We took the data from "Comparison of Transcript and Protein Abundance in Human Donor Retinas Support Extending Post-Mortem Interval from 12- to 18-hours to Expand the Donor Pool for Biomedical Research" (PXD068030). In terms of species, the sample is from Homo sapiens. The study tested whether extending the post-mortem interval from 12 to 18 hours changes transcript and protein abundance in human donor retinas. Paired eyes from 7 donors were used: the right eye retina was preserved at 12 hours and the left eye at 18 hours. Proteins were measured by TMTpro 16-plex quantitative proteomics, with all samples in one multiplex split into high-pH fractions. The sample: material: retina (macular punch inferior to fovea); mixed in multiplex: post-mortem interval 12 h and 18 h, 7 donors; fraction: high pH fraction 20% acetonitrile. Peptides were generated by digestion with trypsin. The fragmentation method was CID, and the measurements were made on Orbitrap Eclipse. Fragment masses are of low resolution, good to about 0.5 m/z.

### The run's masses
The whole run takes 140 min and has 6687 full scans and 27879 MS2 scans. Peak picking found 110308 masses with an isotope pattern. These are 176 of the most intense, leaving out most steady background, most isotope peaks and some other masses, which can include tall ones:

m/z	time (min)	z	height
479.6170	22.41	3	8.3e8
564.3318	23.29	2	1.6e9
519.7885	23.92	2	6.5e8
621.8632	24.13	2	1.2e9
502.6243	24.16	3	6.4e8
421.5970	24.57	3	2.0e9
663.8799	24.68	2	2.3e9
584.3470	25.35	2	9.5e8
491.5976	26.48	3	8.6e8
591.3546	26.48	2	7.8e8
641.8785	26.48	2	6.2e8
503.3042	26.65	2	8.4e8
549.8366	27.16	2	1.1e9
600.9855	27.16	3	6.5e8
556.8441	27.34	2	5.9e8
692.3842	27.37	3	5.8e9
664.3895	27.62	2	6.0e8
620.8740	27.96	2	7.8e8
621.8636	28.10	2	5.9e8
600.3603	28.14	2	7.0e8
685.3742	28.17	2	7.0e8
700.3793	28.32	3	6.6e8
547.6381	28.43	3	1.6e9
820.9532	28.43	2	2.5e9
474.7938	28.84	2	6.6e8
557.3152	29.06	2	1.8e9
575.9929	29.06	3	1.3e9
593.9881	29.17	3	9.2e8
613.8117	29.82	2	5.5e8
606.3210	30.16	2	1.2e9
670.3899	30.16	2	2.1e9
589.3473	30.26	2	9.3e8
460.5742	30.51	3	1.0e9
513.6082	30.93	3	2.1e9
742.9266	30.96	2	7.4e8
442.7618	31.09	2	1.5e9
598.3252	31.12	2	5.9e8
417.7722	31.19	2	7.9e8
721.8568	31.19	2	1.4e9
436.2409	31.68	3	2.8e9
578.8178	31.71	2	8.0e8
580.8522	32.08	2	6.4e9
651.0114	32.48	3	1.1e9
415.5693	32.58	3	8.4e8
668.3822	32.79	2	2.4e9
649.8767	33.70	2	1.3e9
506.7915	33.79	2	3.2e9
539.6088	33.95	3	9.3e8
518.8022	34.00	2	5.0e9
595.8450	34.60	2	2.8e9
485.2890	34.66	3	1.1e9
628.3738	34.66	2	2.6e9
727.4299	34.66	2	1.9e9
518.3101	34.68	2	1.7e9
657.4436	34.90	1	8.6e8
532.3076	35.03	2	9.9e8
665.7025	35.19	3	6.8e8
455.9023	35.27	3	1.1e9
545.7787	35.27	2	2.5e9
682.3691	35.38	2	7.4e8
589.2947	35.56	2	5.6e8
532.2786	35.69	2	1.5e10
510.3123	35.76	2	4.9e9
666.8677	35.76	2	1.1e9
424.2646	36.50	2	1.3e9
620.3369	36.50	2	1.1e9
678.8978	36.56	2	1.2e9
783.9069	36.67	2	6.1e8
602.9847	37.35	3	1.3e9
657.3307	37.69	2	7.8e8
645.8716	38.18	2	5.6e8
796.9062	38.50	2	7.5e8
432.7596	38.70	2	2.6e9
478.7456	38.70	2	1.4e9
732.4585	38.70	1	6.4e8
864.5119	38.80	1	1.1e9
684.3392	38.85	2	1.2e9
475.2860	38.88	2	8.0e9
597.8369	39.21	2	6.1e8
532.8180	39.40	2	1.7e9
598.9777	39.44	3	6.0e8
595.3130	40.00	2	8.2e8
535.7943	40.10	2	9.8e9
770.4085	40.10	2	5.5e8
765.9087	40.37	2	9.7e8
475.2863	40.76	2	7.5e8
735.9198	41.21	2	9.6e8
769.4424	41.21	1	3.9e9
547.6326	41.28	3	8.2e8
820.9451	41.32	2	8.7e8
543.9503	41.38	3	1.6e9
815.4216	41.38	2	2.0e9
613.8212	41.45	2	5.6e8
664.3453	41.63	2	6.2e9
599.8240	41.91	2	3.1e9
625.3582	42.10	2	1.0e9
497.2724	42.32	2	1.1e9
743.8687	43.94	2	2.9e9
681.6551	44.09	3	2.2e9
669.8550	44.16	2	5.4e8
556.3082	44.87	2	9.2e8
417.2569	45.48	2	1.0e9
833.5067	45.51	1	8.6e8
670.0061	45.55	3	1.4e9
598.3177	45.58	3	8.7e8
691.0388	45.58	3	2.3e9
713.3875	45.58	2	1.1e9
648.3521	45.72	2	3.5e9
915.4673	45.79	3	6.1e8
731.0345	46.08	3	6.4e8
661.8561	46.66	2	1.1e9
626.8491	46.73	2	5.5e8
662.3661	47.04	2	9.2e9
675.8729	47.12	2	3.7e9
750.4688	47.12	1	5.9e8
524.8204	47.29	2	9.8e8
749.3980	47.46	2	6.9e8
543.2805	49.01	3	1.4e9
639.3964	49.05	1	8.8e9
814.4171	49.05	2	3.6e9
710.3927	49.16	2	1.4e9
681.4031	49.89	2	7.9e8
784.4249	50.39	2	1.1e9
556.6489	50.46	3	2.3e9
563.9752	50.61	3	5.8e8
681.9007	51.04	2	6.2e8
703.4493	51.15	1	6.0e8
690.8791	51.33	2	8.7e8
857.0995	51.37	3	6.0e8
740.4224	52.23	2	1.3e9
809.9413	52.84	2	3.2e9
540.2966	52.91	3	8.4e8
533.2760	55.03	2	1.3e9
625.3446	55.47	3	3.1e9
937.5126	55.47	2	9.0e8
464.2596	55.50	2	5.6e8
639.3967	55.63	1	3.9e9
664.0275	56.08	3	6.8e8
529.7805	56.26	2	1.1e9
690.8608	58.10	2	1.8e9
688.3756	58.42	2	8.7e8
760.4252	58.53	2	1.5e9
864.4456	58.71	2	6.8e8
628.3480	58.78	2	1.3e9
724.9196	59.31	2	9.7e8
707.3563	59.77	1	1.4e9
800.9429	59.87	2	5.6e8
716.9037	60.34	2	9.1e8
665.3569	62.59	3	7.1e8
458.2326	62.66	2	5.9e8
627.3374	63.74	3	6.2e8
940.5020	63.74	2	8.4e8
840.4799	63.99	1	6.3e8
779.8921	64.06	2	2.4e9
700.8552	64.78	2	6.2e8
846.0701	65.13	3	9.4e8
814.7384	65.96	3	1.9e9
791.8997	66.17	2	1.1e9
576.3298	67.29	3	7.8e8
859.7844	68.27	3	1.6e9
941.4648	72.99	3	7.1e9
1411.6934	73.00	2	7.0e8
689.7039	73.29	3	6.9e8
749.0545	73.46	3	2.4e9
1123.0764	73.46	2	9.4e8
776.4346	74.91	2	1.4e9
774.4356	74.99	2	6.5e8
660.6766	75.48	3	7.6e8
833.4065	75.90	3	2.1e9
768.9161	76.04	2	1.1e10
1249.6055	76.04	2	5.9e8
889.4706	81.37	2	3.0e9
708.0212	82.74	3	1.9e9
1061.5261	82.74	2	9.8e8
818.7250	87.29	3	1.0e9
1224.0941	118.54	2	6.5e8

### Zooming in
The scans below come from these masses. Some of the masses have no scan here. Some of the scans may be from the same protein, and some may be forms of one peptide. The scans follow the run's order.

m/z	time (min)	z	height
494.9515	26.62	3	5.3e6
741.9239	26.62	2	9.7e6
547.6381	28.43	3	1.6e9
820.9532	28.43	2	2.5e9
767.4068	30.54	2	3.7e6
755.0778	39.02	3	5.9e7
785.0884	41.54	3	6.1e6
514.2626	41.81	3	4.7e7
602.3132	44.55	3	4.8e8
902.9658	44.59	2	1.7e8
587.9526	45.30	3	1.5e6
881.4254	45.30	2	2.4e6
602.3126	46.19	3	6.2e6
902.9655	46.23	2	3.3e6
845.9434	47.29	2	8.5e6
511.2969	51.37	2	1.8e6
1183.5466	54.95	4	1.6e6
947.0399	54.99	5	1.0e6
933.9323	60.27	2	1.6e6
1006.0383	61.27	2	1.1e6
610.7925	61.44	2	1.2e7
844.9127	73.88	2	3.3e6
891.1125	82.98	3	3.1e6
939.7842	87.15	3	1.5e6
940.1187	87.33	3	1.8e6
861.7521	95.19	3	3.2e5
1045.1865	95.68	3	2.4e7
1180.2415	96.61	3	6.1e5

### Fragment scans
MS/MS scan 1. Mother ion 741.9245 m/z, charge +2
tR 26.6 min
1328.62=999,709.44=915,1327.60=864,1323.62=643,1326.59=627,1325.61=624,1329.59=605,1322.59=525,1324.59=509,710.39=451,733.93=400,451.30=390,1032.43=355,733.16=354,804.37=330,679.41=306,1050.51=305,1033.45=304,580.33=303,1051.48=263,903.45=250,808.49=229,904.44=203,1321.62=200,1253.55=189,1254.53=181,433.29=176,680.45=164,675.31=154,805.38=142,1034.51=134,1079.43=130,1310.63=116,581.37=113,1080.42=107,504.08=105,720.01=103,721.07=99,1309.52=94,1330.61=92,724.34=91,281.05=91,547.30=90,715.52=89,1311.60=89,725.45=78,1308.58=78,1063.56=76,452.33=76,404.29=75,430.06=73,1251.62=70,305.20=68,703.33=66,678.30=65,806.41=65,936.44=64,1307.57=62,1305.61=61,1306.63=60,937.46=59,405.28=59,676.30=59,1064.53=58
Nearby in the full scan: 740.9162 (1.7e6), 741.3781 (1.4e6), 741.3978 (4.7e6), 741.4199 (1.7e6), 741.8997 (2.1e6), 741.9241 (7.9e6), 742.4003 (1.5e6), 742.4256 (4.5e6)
Top hit: [+304.2071]-QNQEVEK[+304.2071]
Assignment confidence: 99%
Could also be: none
Ion assignments: 451.30 y(1); 1032.43 b(6); 733.16 parent-H2O 2+; 804.37 b(4); 679.41 y(3); 1050.51 y(6); 580.33 y(2); 903.45 b(5); 808.49 y(4); 433.29 b(1) or y(1)-H2O; 680.45 y(3) 13C; 675.31 b(3); 805.38 b(4) 13C; 581.37 y(2) 13C; 547.30 b(2); 452.33 y(1) 13C; 936.44 y(5); 676.30 b(3) 13C

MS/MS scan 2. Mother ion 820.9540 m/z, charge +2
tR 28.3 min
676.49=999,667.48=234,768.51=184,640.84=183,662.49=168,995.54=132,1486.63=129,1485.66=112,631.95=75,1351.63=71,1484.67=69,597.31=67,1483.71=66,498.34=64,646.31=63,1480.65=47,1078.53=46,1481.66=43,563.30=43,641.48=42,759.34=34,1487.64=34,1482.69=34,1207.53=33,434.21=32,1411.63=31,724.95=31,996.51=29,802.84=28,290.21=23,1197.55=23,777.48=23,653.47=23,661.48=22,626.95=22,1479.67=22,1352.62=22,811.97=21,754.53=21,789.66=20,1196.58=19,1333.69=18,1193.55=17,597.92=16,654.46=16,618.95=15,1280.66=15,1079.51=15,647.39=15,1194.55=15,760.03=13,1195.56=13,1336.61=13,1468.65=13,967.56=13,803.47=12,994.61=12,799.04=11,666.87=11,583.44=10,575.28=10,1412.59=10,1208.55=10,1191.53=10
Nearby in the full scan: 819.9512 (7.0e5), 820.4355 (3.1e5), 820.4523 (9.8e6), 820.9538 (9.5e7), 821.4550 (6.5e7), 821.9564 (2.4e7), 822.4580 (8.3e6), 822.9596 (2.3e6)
Top hit: [+304.2071]-EEK[+304.2071]PTSAPSS
Assignment confidence: 99%
Could also be: none
Ion assignments: 676.49 b(7) 2+; 667.48 b(7)-H2O 2+; 768.51 b(9) 2+; 640.84 b(6) 2+; 995.54 b(3); 1351.63 b(7); 646.31 y(7); 1078.53 y(8); 563.30 b(2); 1207.53 y(9); 434.21 b(1); 996.51 b(3) 13C; 290.21 y(3); 1352.62 b(7) 13C; 811.97 parent-H2O 2+; 1079.51 y(8) 13C; 647.39 y(7) 13C; 1208.55 y(9) 13C

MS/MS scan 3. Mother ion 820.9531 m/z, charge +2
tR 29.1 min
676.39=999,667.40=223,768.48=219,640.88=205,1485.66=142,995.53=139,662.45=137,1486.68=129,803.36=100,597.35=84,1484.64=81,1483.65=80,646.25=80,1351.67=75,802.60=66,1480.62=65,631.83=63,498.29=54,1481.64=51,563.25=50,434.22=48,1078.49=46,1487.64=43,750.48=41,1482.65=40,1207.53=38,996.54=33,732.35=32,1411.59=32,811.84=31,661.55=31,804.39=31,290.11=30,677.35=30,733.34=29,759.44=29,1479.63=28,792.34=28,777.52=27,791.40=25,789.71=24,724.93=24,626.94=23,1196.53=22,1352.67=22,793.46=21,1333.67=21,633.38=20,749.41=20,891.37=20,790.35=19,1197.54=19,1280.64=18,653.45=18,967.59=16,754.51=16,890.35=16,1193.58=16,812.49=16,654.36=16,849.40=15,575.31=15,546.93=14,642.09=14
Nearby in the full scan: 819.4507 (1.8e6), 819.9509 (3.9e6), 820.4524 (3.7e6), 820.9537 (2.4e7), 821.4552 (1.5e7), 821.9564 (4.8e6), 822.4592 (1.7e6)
The same precursor as scan 2. The peaks in common include that scan's b(6) 2+, b(7), b(7) 2+, b(9) 2+, y(3), y(7), y(8) and y(9).
Top hit: [+304.2071]-EEK[+304.2071]PTSAPSS
Assignment confidence: 99%
Could also be: none
Ion assignments: 676.39 b(7) 2+; 667.40 b(7)-H2O 2+; 768.48 b(9) 2+; 640.88 b(6) 2+; 995.53 b(3); 597.35 b(5) 2+; 646.25 y(7); 1351.67 b(7); 563.25 b(2); 434.22 b(1); 1078.49 y(8); 1207.53 y(9); 996.54 b(3) 13C; 811.84 parent-H2O 2+; 290.11 y(3); 1352.67 b(7) 13C; 1333.67 b(7)-H2O; 1280.64 b(6); 967.59 a(3); 1193.58 b(5)

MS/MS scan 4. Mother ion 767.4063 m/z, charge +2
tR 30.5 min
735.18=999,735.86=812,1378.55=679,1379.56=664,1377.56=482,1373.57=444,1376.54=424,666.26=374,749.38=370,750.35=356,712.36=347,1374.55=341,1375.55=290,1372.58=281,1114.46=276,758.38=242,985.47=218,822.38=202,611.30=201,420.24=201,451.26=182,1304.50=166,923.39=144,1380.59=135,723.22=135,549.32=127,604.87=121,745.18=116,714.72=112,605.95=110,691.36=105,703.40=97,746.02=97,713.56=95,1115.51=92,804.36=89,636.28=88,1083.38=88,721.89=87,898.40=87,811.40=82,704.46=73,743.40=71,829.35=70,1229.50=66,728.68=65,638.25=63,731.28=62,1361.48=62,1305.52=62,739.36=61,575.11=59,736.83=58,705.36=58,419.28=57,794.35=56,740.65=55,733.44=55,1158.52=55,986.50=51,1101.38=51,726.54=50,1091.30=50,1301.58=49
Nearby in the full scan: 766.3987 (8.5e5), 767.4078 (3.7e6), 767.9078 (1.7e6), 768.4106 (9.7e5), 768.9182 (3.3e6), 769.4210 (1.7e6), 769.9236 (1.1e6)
Top hit: [+304.2071]-DESSVTC[+57.0215]K[+304.2071]
Assignment confidence: 99%
Could also be: none
Ion assignments: 712.36 y(3); 1114.46 y(7); 758.38 parent-H2O 2+; 985.47 y(6); 822.38 b(5); 611.30 y(2); 420.24 b(1); 451.26 y(1); 923.39 b(6); 723.22 b(4); 549.32 b(2); 1115.51 y(7) 13C; 804.36 b(5)-H2O; 636.28 b(3); 1083.38 b(7); 898.40 y(5); 811.40 y(4); 986.50 y(6) 13C

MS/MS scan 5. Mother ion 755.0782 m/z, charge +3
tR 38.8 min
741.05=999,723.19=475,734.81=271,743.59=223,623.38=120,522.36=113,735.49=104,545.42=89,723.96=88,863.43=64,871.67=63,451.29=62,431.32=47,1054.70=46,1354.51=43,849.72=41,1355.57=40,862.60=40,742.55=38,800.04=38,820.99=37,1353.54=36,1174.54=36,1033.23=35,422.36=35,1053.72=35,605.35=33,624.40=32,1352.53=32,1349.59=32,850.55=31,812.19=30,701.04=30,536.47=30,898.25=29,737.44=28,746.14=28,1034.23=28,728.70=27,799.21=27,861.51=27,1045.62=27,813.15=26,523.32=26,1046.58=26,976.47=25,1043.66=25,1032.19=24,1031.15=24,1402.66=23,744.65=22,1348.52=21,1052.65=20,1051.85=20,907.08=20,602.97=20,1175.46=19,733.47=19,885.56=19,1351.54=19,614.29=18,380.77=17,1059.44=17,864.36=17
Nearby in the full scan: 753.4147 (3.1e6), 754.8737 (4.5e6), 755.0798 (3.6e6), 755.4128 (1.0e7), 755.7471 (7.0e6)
Top hit: [+304.2071]-GER[+0.9840]QSPVDIDTHTAK[+304.2071]
Assignment confidence: 80%
Could also be: [+304.2071]-GERQ[+0.9840]SPVDIDTHTAK[+304.2071] (20%)
Ion assignments for the first candidate: 743.59 b(11)-H2O 2+; 623.38 y(3); 522.36 y(2); 735.49 y(11)-H2O 2+; 545.42 y(7) 2+; 863.43 b(5); 451.29 y(1); 431.32 y(5) 2+; 820.99 b(12) 2+; 1174.54 b(8); 605.35 y(3)-H2O; 624.40 y(3) 13C; 701.04 y(10) 2+; 861.51 y(5); 523.32 y(2) 13C; 976.47 y(6); 1402.66 b(10); 1175.46 b(8) 13C; 864.36 b(5) 13C

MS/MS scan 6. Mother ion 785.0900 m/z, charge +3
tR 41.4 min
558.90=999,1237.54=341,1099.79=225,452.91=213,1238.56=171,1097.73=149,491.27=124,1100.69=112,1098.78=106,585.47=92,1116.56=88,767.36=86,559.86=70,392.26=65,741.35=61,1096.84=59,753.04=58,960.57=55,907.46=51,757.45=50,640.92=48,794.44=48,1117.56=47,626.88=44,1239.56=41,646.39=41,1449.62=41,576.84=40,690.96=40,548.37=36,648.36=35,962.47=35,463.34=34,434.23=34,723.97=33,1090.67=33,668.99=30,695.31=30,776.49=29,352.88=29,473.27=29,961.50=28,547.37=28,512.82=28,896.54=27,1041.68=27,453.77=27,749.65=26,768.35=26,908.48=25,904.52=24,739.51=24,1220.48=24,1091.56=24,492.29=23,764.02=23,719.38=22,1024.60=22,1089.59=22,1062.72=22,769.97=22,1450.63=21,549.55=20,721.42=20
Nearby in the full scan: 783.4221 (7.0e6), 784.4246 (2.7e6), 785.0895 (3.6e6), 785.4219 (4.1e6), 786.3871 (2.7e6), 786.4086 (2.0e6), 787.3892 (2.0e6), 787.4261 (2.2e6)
Top hit: [+304.2071]-ESSSVLNTDPDAEK[+304.2071]PR
Assignment confidence: 99%
Could also be: none
Ion assignments: 558.90 y(7) 2+; 1237.54 b(9); 452.91 y(5) 2+; 1238.56 b(9) 13C; 1116.56 y(7); 960.57 y(15) 2+; 907.46 b(6); 794.44 b(5); 1117.56 y(7) 13C; 1449.62 b(11); 434.23 b(1); 723.97 y(10) 2+; 695.31 b(4); 1041.68 b(14) 2+; 908.48 b(6) 13C; 904.52 y(5); 1450.63 b(11) 13C

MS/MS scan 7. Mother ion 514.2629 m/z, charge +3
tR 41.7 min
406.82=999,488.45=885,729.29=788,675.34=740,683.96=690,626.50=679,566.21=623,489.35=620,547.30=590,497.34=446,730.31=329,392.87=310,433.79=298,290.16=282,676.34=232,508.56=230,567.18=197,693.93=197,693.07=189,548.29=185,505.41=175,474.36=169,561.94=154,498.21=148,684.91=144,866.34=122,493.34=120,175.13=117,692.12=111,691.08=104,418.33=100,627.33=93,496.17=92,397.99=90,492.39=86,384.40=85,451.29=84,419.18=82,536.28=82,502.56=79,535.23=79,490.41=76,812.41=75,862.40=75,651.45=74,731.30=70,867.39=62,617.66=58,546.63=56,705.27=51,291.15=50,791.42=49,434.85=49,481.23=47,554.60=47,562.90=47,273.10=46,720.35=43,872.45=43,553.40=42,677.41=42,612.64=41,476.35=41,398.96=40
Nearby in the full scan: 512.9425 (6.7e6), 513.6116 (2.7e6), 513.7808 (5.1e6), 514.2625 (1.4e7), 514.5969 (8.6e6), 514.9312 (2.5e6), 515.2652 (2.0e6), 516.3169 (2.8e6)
Top hit: [+304.2071]-IEQHYFEDR
Assignment confidence: 99%
Could also be: none
Ion assignments: 406.82 b(4) 2+; 488.45 b(5) 2+; 729.29 y(5); 675.34 b(3); 683.96 b(8) 2+; 626.50 b(7) 2+; 566.21 y(4); 547.30 b(2); 730.31 y(5) 13C; 433.79 y(6) 2+; 290.16 y(2); 676.34 b(3) 13C; 508.56 parent-H2O 3+; 567.18 y(4) 13C; 548.29 b(2) 13C; 561.94 b(6) 2+; 866.34 y(6); 175.13 y(1); 418.33 b(1); 419.18 y(3); 812.41 b(4); 867.39 y(6) 13C; 273.10 y(2)-NH3

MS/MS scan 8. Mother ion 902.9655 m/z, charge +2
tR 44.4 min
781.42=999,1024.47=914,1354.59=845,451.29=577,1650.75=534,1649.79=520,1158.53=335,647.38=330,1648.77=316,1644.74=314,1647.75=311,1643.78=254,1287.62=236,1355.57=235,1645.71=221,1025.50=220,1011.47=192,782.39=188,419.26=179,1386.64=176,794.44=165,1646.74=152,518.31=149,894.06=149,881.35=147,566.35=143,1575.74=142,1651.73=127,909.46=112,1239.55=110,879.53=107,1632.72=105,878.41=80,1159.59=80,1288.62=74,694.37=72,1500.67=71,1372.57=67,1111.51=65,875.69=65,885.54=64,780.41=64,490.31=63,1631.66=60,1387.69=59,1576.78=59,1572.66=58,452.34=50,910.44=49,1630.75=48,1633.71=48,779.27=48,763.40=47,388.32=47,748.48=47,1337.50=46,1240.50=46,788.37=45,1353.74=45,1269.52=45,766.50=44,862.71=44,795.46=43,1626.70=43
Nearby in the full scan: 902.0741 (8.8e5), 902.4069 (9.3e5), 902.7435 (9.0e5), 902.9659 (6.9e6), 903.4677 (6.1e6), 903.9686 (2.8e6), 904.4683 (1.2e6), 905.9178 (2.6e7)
Top hit: [+304.2071]-NVEFDDSQDK[+304.2071]
Assignment confidence: 99%
Could also be: none
Ion assignments: 781.42 y(4); 1024.47 b(6); 1354.59 b(9); 451.29 y(1); 1158.53 y(7); 647.38 b(3); 1287.62 y(8); 1355.57 b(9) 13C; 1025.50 b(6) 13C; 1011.47 y(6); 782.39 y(4) 13C; 419.26 b(1); 1386.64 y(9); 794.44 b(4); 518.31 b(2); 894.06 parent-H2O 2+; 566.35 y(2); 909.46 b(5); 1239.55 b(8); 878.41 y(5)-H2O; 1159.59 y(7) 13C; 1288.62 y(8) 13C; 694.37 y(3); 1111.51 b(7); 490.31 a(2); 1387.69 y(9) 13C; 452.34 y(1) 13C; 910.44 b(5) 13C; 763.40 y(4)-H2O; 1337.50 b(9)-NH3; 1240.50 b(8) 13C; 1269.52 y(8)-H2O; 766.50 a(4); 795.46 b(4) 13C

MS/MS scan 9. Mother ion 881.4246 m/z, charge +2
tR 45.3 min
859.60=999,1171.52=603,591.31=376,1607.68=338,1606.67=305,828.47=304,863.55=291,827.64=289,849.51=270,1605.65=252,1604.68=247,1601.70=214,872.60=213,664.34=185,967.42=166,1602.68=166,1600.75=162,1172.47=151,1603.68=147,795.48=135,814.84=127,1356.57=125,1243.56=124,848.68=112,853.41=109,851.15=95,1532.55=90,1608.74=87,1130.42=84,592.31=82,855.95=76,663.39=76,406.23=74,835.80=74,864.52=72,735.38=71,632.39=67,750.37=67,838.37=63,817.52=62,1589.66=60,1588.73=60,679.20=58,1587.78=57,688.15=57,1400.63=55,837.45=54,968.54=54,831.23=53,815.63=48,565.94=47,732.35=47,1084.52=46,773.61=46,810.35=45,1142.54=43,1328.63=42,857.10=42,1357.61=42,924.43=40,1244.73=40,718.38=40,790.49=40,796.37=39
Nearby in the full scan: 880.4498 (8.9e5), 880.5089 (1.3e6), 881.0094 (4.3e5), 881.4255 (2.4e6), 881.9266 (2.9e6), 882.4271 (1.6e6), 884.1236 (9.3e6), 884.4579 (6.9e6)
Top hit: [+304.2071]-GNDSC[+57.0215]EYLLSSGR
Assignment confidence: 99%
Could also be: none
Ion assignments: 1171.52 y(10); 591.31 b(3); 872.60 parent-H2O 2+; 967.42 b(6); 1172.47 y(10) 13C; 795.48 y(7); 1356.57 b(9); 1243.56 b(8); 1130.42 b(7); 592.31 b(3) 13C; 406.23 y(4); 632.39 y(6); 838.37 b(5); 1588.73 b(12) 13C; 1587.78 b(12); 1400.63 y(12); 968.54 b(6) 13C; 1084.52 y(9); 810.35 a(5); 1328.63 a(9); 1357.61 b(9) 13C; 924.43 y(8); 1244.73 b(8) 13C; 796.37 y(7) 13C

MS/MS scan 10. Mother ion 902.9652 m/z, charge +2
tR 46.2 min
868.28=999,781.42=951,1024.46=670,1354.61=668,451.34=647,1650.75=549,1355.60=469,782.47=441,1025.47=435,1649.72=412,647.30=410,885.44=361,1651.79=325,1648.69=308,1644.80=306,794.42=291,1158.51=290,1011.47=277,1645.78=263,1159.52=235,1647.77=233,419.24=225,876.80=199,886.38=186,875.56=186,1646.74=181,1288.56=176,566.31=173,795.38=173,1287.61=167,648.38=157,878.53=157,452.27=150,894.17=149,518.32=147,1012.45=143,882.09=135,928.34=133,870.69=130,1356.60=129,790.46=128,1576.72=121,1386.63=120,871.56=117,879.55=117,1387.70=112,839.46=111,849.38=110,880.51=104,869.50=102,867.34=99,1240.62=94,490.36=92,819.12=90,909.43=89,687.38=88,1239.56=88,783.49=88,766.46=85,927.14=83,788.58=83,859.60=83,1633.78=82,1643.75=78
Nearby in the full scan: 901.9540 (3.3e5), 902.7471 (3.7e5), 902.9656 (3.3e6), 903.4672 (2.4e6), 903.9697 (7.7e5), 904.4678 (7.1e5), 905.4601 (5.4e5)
The same precursor as scan 8, but 2 min later. Shared peaks include scan 8's b(9), y(1), y(2), y(4), y(6), y(7), y(8) and y(9).
Top hit: [+304.2071]-NVEFDDSQDK[+304.2071]
Assignment confidence: 99%
Could also be: none
Ion assignments: 781.42 y(4); 1024.46 b(6); 1354.61 b(9); 451.34 y(1); 1355.60 b(9) 13C; 782.47 y(4) 13C; 1025.47 b(6) 13C; 647.30 b(3); 794.42 b(4); 1158.51 y(7); 1011.47 y(6); 1159.52 y(7) 13C; 419.24 b(1); 566.31 y(2); 795.38 b(4) 13C; 1287.61 y(8); 648.38 b(3) 13C; 452.27 y(1) 13C; 894.17 parent-H2O 2+; 518.32 b(2); 1012.45 y(6) 13C; 1386.63 y(9); 1387.70 y(9) 13C; 490.36 a(2); 909.43 b(5); 1239.56 b(8); 766.46 a(4)

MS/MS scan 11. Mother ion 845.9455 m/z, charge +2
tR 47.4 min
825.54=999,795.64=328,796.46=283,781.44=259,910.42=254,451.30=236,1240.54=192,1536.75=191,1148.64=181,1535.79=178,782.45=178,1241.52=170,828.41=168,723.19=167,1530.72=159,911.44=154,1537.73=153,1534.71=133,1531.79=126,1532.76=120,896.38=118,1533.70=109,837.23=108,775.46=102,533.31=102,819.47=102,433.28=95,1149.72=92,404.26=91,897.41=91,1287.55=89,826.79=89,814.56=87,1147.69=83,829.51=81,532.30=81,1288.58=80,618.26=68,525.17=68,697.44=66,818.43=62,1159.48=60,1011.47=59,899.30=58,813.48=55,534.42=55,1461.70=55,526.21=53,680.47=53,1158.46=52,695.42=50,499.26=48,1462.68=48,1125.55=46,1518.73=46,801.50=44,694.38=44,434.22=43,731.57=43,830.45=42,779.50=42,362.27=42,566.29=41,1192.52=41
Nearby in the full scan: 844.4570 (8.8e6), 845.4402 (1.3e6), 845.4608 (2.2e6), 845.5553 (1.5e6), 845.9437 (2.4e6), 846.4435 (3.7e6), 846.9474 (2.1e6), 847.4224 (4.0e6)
Compared with scan 10, this peptide measures about 114.04 Da lighter. The peaks in common include scan 10's y(1), y(2), y(4), y(6), y(7) and y(8). Shifted by that mass: that scan's b(2) to 404.26 (b(1) here), b(3) to 533.31 (b(2) here), b(4) to 680.47 (b(3) here), b(5) to 795.64 (b(4) here), b(6) to 910.42 (b(5) here).
Top hit: [+304.2071]-VEFDDSQDK[+304.2071]
Assignment confidence: 99%
Could also be: none
Ion assignments: 795.64 b(4); 781.44 y(4); 910.42 b(5); 451.30 y(1); 1240.54 b(8); 1241.52 b(8) 13C; 911.44 b(5) 13C; 896.38 y(5); 837.23 parent-H2O 2+; 533.31 b(2); 433.28 y(1)-H2O; 404.26 b(1); 1287.55 y(8); 1288.58 y(8) 13C; 1011.47 y(6); 680.47 b(3); 1158.46 y(7); 1125.55 b(7); 694.38 y(3); 566.29 y(2)

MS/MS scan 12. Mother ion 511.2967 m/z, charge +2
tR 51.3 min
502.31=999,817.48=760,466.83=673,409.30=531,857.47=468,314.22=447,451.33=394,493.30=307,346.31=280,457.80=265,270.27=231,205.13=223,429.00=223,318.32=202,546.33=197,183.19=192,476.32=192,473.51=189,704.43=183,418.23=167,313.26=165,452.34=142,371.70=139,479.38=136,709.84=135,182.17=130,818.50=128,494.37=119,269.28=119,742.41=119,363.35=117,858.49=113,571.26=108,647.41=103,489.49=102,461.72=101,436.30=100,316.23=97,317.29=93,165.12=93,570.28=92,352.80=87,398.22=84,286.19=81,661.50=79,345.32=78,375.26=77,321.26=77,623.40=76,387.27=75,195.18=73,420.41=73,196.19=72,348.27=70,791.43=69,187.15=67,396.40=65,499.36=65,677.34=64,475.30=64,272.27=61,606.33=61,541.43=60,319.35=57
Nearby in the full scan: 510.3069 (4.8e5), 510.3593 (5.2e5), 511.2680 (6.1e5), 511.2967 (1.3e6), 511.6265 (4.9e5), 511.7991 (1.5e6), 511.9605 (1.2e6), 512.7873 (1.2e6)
Top hit: [+304.2071]-IQTGLDA
Assignment confidence: 95%
Could also be: none
Ion assignments: 502.31 parent-H2O 2+; 817.48 b(5); 205.13 y(2); 546.33 b(2); 476.32 y(5); 704.43 b(4); 418.23 b(1); 818.50 b(5) 13C; 647.41 b(3); 375.26 y(4); 187.15 y(2)-H2O

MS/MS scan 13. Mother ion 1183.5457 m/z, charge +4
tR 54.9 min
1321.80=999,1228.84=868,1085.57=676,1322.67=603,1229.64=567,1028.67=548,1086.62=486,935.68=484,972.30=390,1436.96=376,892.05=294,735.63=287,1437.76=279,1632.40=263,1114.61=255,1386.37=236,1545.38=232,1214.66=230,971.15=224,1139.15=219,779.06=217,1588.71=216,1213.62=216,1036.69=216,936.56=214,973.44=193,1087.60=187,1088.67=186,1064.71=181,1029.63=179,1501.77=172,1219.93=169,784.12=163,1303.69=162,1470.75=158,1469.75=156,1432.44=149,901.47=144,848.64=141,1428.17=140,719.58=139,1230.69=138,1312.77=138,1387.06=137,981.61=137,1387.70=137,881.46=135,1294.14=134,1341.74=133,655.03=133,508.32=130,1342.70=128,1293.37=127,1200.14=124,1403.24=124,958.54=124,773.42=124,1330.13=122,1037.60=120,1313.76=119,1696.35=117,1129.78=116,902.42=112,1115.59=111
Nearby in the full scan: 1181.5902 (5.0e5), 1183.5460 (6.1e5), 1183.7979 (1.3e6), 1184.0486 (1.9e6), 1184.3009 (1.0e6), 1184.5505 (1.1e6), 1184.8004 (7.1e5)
Top hit: [+304.2071]-FTGYQAIQQQSSSETEGEGGNTADASSEEEGDRVEEDGK[+304.2071]
Assignment confidence: 99%
Could also be: none
Ion assignments: 1321.80 y(23) 2+; 1228.84 y(21) 2+; 1085.57 b(7); 1028.67 y(16) 2+; 1086.62 b(7) 13C; 935.68 y(14) 2+; 972.30 b(6); 1436.96 y(25) 2+; 892.05 y(13) 2+; 1114.61 y(18) 2+; 1386.37 y(24) 2+; 971.15 y(15) 2+; 1213.62 b(8); 973.44 b(6) 13C; 784.12 y(11) 2+; 1470.75 b(10) 13C; 1469.75 b(10); 901.47 b(5); 848.64 y(12) 2+; 719.58 y(10) 2+; 1387.06 b(24)-H2O 2+; 881.46 y(5); 1294.14 b(22)-H2O 2+; 1341.74 b(9); 655.03 y(9) 2+; 508.32 y(2); 1342.70 b(9) 13C; 1293.37 y(22) 2+; 1200.14 y(20) 2+; 773.42 b(4)

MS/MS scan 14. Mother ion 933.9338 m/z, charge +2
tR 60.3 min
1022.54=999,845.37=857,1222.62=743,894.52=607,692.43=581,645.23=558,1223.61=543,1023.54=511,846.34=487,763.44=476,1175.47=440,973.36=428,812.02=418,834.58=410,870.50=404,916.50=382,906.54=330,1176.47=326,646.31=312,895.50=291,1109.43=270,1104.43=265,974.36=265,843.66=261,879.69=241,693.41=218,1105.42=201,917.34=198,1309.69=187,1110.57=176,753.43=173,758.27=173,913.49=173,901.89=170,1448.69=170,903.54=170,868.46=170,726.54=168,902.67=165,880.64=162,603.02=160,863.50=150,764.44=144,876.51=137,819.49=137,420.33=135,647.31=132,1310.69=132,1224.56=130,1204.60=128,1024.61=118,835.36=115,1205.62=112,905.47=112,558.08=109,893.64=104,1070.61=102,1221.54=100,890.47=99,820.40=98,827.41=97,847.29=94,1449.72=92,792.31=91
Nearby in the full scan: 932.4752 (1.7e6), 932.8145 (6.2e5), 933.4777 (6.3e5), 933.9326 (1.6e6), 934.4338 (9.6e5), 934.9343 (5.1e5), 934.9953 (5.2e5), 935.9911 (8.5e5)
Top hit: [+304.2071]-NSSVAMGASLSC[+57.0215]SEY
Assignment confidence: 99%
Could also be: none
Ion assignments: 1022.54 b(8); 845.37 y(7); 1222.62 b(10); 894.52 b(6); 692.43 b(4); 645.23 y(5); 1223.61 b(10) 13C; 1023.54 b(8) 13C; 846.34 y(7) 13C; 763.44 b(5); 1175.47 y(11); 973.36 y(9); 916.50 y(8); 1176.47 y(11) 13C; 646.31 y(5) 13C; 895.50 b(6) 13C; 1109.43 b(9); 1104.43 y(10); 974.36 y(9) 13C; 693.41 b(4) 13C; 1105.42 y(10) 13C; 917.34 y(8) 13C; 1309.69 b(11); 1110.57 b(9) 13C; 758.27 y(6); 1448.69 y(14); 764.44 b(5) 13C; 876.51 b(6)-H2O; 1310.69 b(11) 13C; 1204.60 b(10)-H2O; 558.08 y(4); 1449.72 y(14) 13C

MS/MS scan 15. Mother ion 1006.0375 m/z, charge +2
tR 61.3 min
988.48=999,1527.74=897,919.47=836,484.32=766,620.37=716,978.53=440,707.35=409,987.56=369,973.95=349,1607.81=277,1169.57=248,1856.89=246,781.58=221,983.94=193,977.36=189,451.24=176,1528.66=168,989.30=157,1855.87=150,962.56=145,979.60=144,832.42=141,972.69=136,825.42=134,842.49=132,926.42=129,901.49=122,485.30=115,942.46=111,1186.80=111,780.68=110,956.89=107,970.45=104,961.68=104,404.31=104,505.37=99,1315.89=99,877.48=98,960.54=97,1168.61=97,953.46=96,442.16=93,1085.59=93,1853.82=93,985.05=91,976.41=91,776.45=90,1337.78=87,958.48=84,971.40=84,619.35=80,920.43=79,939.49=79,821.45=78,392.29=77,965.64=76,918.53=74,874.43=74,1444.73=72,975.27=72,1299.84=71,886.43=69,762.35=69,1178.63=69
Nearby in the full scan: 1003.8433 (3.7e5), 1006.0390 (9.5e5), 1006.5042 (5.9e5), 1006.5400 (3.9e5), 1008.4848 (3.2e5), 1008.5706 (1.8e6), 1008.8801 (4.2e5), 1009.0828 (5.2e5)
Top hit: [+304.2071]-VYEETSGVSVGDPVLR
Assignment confidence: 90%
Could also be: none
Ion assignments: 1527.74 b(12); 484.32 y(4); 1607.81 y(15); 1169.57 b(8); 1528.66 b(12) 13C; 825.42 b(4); 842.49 y(8); 926.42 b(5); 485.30 y(4) 13C; 1186.80 y(12); 404.31 b(1); 1168.61 y(12)-H2O; 1085.59 y(11); 1337.78 b(10)-H2O; 1444.73 y(14)

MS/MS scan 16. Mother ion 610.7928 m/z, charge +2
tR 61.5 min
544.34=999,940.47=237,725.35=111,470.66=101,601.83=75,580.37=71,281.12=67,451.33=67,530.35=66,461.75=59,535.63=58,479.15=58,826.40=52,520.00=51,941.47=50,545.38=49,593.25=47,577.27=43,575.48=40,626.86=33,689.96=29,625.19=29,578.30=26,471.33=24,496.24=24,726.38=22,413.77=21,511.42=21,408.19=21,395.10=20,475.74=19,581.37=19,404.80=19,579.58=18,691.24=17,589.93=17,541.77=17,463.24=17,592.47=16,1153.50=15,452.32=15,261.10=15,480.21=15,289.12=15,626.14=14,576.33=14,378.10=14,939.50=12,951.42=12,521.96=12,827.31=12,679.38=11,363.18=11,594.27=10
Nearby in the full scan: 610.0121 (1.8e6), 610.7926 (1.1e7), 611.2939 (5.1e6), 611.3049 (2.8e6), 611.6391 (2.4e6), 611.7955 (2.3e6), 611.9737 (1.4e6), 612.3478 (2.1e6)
Top hit: [+304.2071]-SADFTNFD
Assignment confidence: 99%
Could also be: none
Ion assignments: 940.47 b(6); 725.35 b(4); 601.83 parent-H2O 2+; 281.12 y(2); 479.15 y(4)-NH3; 826.40 b(5); 941.47 b(6) 13C; 625.19 y(5)-H2O; 578.30 b(3); 496.24 y(4); 726.38 b(4) 13C; 395.10 y(3); 480.21 y(4)-NH3 13C; 626.14 y(5)-H2O 13C; 827.31 b(5) 13C

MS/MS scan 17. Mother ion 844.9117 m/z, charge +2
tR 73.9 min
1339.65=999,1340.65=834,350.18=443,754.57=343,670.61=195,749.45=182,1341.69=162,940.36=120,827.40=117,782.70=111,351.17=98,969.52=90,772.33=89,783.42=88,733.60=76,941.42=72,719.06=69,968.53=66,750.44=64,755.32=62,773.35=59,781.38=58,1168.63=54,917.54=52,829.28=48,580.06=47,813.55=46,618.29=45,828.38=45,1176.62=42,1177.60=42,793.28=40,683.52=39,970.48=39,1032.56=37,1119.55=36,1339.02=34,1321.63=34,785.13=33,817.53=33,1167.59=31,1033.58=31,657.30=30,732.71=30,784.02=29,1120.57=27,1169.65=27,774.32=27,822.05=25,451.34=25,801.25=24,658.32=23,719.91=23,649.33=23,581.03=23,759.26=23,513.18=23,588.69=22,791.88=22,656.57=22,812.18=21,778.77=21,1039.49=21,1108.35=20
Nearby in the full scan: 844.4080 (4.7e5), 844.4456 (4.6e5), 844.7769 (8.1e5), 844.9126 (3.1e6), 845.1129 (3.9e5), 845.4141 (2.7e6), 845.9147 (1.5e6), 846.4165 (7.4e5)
Top hit: [+304.2071]-LAEMPADSGYPAY
Assignment confidence: 99%
Could also be: none
Ion assignments: 1339.65 b(10); 1340.65 b(10) 13C; 350.18 y(3); 749.45 b(4); 940.36 y(9); 351.17 y(3) 13C; 772.33 y(7); 941.42 y(9) 13C; 750.44 b(4) 13C; 917.54 b(6); 1176.62 b(9); 1032.56 b(7); 1119.55 b(8); 1321.63 b(10)-H2O; 657.30 y(6); 1120.57 b(8) 13C; 513.18 y(4)

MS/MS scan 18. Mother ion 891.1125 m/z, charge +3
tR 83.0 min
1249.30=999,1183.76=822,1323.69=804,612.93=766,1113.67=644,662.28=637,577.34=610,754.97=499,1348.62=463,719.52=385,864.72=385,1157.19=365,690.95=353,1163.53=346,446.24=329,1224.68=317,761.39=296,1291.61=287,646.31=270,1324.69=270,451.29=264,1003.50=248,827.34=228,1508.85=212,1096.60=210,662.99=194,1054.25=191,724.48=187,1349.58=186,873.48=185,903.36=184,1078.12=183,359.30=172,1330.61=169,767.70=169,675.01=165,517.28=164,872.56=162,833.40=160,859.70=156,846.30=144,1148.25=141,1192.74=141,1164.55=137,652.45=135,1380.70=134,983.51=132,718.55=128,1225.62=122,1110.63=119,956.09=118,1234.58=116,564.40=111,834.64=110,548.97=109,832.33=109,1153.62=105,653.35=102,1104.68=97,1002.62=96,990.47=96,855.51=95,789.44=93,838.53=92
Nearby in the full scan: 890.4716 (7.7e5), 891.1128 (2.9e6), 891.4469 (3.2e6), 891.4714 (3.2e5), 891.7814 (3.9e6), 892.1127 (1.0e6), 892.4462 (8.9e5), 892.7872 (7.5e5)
Top hit: [+304.2071]-LAYTDDLGAVGGAC[+57.0215]LEDEASALR
Assignment confidence: 99%
Could also be: none
Ion assignments: 1249.30 b(22) 2+; 1183.76 b(21)-H2O 2+; 1323.69 b(10); 612.93 b(9) 2+; 1113.67 b(19) 2+; 577.34 b(8) 2+; 754.97 b(13) 2+; 1348.62 y(13); 719.52 b(12) 2+; 1157.19 b(20) 2+; 690.95 b(11) 2+; 1163.53 y(10); 446.24 y(4); 1224.68 b(9); 761.39 y(7); 1291.61 y(12); 646.31 y(6); 1324.69 b(10) 13C; 1003.50 y(9); 1508.85 b(13); 1096.60 b(7); 724.48 y(14) 2+; 1349.58 y(13) 13C; 1078.12 b(18) 2+; 359.30 y(3); 1330.61 y(13)-H2O; 675.01 y(13) 2+; 517.28 y(5); 1148.25 b(20)-H2O 2+; 1192.74 b(21) 2+; 1164.55 y(10) 13C; 652.45 b(3); 1380.70 b(11); 983.51 b(6); 1225.62 b(9) 13C; 956.09 b(16) 2+; 1234.58 y(11); 548.97 b(7) 2+; 1153.62 b(8); 1104.68 b(19)-H2O 2+

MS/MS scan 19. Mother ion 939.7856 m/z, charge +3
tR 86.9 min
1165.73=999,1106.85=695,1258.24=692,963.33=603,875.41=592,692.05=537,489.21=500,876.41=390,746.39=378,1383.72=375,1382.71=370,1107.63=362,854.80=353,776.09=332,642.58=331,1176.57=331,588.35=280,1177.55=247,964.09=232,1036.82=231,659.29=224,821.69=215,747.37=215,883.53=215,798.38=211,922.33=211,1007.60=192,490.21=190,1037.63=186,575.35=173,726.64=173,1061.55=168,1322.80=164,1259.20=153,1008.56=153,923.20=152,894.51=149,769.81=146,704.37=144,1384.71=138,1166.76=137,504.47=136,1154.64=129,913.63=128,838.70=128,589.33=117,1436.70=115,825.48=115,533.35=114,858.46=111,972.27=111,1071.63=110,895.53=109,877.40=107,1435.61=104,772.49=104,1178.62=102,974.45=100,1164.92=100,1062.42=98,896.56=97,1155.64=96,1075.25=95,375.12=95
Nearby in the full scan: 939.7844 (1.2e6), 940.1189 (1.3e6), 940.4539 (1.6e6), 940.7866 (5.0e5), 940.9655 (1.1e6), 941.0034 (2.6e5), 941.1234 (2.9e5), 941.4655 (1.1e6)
Top hit: [+304.2071]-AGAAN[+0.9840]GFLM[+15.9949]EVC[+57.0215]VDSVESAVNAER
Assignment confidence: 95%
Could also be: none
Ion assignments: 875.41 y(8); 692.05 b(11) 2+; 489.21 y(4); 876.41 y(8) 13C; 746.39 y(7); 1383.72 b(11) 13C; 1382.71 b(11); 1176.57 y(11); 588.35 y(5); 1177.55 y(11) 13C; 1036.82 b(17) 2+; 659.29 y(6); 821.69 b(13) 2+; 922.33 b(15) 2+; 1007.60 b(8); 490.21 y(4) 13C; 575.35 b(4); 1061.55 y(10); 1008.56 b(8) 13C; 894.51 b(7); 1154.64 b(9); 913.63 b(15)-H2O 2+; 589.33 y(5) 13C; 1436.70 y(13) 13C; 972.27 b(16) 2+; 895.53 b(7) 13C; 1435.61 y(13); 974.45 y(9); 1164.92 b(20) 2+; 1062.42 y(10) 13C; 1155.64 b(9) 13C; 375.12 y(3)

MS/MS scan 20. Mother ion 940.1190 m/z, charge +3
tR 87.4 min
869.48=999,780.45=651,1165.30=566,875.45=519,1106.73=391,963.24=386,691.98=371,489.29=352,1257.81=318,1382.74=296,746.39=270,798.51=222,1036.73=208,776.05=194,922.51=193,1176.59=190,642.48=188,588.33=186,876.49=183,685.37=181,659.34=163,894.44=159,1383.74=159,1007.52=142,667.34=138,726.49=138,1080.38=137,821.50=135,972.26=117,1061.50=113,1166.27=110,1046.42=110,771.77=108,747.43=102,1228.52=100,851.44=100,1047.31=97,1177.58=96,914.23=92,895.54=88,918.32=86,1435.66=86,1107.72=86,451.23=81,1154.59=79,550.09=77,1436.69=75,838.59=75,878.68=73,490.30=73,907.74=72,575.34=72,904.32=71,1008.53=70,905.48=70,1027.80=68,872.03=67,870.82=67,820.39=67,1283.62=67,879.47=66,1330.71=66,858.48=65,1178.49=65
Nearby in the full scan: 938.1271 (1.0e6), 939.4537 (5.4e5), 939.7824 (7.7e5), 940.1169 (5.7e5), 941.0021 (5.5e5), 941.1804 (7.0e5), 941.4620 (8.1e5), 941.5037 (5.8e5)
Top hit: [+304.2071]-AGAAN[+0.9840]GFLM[+15.9949]EVC[+57.0215]VDSVESAVNAER with an M+1 precursor
Assignment confidence: 85%
Could also be: something else (15%)
Ion assignments: 1165.30 b(20) 2+; 875.45 y(8); 1106.73 b(19)-H2O 2+; 691.98 b(11) 2+; 489.29 y(4); 1257.81 b(22) 2+; 1382.74 b(11); 746.39 y(7); 1036.73 b(17) 2+; 922.51 b(15) 2+; 1176.59 y(11); 588.33 y(5); 659.34 y(6); 894.44 b(7); 1383.74 b(11) 13C; 1007.52 b(8); 1080.38 b(18) 2+; 821.50 b(13) 2+; 972.26 b(16) 2+; 1061.50 y(10); 771.77 b(12) 2+; 1177.58 y(11) 13C; 895.54 b(7) 13C; 1435.66 y(13); 1154.59 b(9); 1436.69 y(13) 13C; 490.30 y(4) 13C; 575.34 b(4); 1008.53 b(8) 13C; 1283.62 b(10); 858.48 y(8)-NH3

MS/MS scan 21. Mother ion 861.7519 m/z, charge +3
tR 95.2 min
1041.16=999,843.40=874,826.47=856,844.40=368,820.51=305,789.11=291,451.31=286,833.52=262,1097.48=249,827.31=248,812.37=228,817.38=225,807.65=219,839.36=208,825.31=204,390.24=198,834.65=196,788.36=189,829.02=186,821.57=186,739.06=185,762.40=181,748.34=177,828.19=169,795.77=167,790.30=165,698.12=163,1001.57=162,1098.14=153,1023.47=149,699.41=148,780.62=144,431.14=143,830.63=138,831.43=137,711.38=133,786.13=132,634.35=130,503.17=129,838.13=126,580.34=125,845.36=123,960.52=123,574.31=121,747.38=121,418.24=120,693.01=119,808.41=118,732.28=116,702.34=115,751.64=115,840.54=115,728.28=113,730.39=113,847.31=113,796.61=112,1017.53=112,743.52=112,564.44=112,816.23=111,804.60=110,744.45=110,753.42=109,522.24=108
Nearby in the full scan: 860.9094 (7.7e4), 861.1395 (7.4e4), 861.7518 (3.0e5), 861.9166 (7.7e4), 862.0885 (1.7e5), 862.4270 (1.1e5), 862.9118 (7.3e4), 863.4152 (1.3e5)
Top hit: [+304.2071]-TLDQVLEDVDQC[+57.0215]C[+57.0215]Q[+0.9840]ALSQR
Assignment confidence: 50%
Could also be: [+304.2071]-TLDQVLEDVDQ[+0.9840]C[+57.0215]C[+57.0215]QALSQR (20%); something else (30%)
Ion assignments for the first candidate: 1041.16 b(15) 2+; 843.40 b(5)-H2O; 844.40 b(5)-H2O 13C; 1097.48 b(16) 2+; 390.24 y(3); 762.40 b(4); 1023.47 y(8); 634.35 b(3); 503.17 y(4); 574.31 y(5)

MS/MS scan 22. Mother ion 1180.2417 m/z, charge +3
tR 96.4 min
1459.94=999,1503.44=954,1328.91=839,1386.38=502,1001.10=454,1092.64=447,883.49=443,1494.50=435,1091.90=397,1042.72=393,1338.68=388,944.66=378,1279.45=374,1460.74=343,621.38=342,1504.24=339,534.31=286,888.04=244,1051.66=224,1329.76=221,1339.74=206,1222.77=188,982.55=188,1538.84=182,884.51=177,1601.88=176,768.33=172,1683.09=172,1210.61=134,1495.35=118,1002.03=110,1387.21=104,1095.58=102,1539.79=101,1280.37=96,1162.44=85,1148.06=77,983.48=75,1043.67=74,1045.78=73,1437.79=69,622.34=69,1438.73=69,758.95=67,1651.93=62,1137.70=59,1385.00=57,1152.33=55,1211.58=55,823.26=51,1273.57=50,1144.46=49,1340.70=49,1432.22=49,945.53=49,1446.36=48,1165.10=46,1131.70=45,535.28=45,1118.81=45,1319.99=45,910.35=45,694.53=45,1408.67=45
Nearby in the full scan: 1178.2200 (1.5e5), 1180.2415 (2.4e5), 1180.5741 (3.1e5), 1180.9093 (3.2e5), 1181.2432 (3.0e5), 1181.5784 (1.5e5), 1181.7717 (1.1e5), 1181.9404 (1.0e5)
Top hit: [+304.2071]-HSLEEEDENEEEILTVQDLVDFSPVYR
Assignment confidence: 99%
Could also be: none
Ion assignments: 1459.94 b(22) 2+; 1503.44 b(23) 2+; 1328.91 b(20) 2+; 1386.38 b(21) 2+; 1001.10 b(14) 2+; 883.49 y(7); 1042.72 b(15)-H2O 2+; 1338.68 y(11); 944.66 b(13) 2+; 1279.45 b(19) 2+; 621.38 y(5); 534.31 y(4); 888.04 b(12) 2+; 1051.66 b(15) 2+; 1339.74 y(11) 13C; 1222.77 b(18) 2+; 982.55 y(8); 1538.84 y(13); 884.51 y(7) 13C; 768.33 y(6); 1683.09 b(26) 2+; 1210.61 y(10); 1095.58 y(9); 1539.79 y(13) 13C; 983.48 y(8) 13C; 1437.79 y(12); 622.34 y(5) 13C; 1438.73 y(12) 13C; 758.95 b(10) 2+; 1651.93 y(14); 1211.58 y(10) 13C; 1273.57 b(8); 1144.46 b(7); 1165.10 b(17) 2+; 535.28 y(4) 13C; 694.53 b(9) 2+

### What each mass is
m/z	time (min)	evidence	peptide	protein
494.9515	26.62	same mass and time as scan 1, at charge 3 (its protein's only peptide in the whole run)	[+304.2071]-QNQEVEK[+304.2071]	TBCC (rests on one peptide)
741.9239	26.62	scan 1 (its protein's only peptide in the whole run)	[+304.2071]-QNQEVEK[+304.2071]	TBCC (rests on one peptide)
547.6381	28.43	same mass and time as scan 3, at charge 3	[+304.2071]-EEK[+304.2071]PTSAPSS	CRYAA
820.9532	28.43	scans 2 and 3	[+304.2071]-EEK[+304.2071]PTSAPSS	CRYAA
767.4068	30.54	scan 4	[+304.2071]-DESSVTC[+57.0215]K[+304.2071]	HTT
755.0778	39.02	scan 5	[+304.2071]-GER[+0.9840]QSPVDIDTHTAK[+304.2071] (site uncertain)	CA2
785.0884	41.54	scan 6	[+304.2071]-ESSSVLNTDPDAEK[+304.2071]PR	HCN1
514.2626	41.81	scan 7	[+304.2071]-IEQHYFEDR	MTX2
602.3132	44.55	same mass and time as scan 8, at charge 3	[+304.2071]-NVEFDDSQDK[+304.2071]	CA2
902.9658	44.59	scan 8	[+304.2071]-NVEFDDSQDK[+304.2071]	CA2
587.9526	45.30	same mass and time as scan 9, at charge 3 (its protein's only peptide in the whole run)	[+304.2071]-GNDSC[+57.0215]EYLLSSGR	CASD1 (rests on one peptide)
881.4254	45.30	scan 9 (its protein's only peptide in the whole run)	[+304.2071]-GNDSC[+57.0215]EYLLSSGR	CASD1 (rests on one peptide)
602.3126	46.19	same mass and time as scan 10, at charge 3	[+304.2071]-NVEFDDSQDK[+304.2071]	CA2
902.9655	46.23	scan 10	[+304.2071]-NVEFDDSQDK[+304.2071]	CA2
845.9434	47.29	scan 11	[+304.2071]-VEFDDSQDK[+304.2071]	CA2
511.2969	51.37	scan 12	[+304.2071]-IQTGLDA	CRYAA
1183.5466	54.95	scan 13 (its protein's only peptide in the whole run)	[+304.2071]-FTGYQAIQQQSSSETEGEGGNTADASSEEEGDRVEEDGK[+304.2071]	HDGFL3 (rests on one peptide)
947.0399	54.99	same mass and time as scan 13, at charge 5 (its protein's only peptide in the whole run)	[+304.2071]-FTGYQAIQQQSSSETEGEGGNTADASSEEEGDRVEEDGK[+304.2071]	HDGFL3 (rests on one peptide)
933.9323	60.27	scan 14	[+304.2071]-NSSVAMGASLSC[+57.0215]SEY	CUTC
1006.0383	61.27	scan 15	[+304.2071]-VYEETSGVSVGDPVLR	ATP6V1A
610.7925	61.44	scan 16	[+304.2071]-SADFTNFD	CA2
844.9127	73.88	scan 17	[+304.2071]-LAEMPADSGYPAY	ATP6V1A
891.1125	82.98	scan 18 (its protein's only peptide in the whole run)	[+304.2071]-LAYTDDLGAVGGAC[+57.0215]LEDEASALR	WIPI2 (rests on one peptide)
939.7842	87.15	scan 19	[+304.2071]-AGAAN[+0.9840]GFLM[+15.9949]EVC[+57.0215]VDSVESAVNAER	CUTC
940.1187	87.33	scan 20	[+304.2071]-AGAAN[+0.9840]GFLM[+15.9949]EVC[+57.0215]VDSVESAVNAER with an M+1 precursor	CUTC
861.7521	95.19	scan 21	[+304.2071]-TLDQVLEDVDQC[+57.0215]C[+57.0215]Q[+0.9840]ALSQR (uncertain)	MTX2, if the peptide is right
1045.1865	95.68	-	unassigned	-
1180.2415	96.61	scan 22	[+304.2071]-HSLEEEDENEEEILTVQDLVDFSPVYR	EXOC6

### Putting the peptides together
- Scans 2, 3 and 12: 2 peptides of Alpha-crystallin A chain (CRYAA, P02489). These scans cover residues 146-152 and 164-173 of its 173 residues.
- Scans 5, 8, 10, 11 and 16: 4 peptides of Carbonic anhydrase 2 (CA2, P00918). These scans cover residues 25-39, 67-76 and 172-179 of its 260 residues.
- Scans 14, 19 and 20: 2 peptides of Copper homeostasis protein cutC homolog (CUTC, Q9NTM9). These scans cover residues 20-43 and 237-251 of its 273 residues.
- Scans 15 and 17: 2 peptides of V-type proton ATPase catalytic subunit A (ATP6V1A, P38606). These scans cover residues 66-81 and 365-377 of its 617 residues.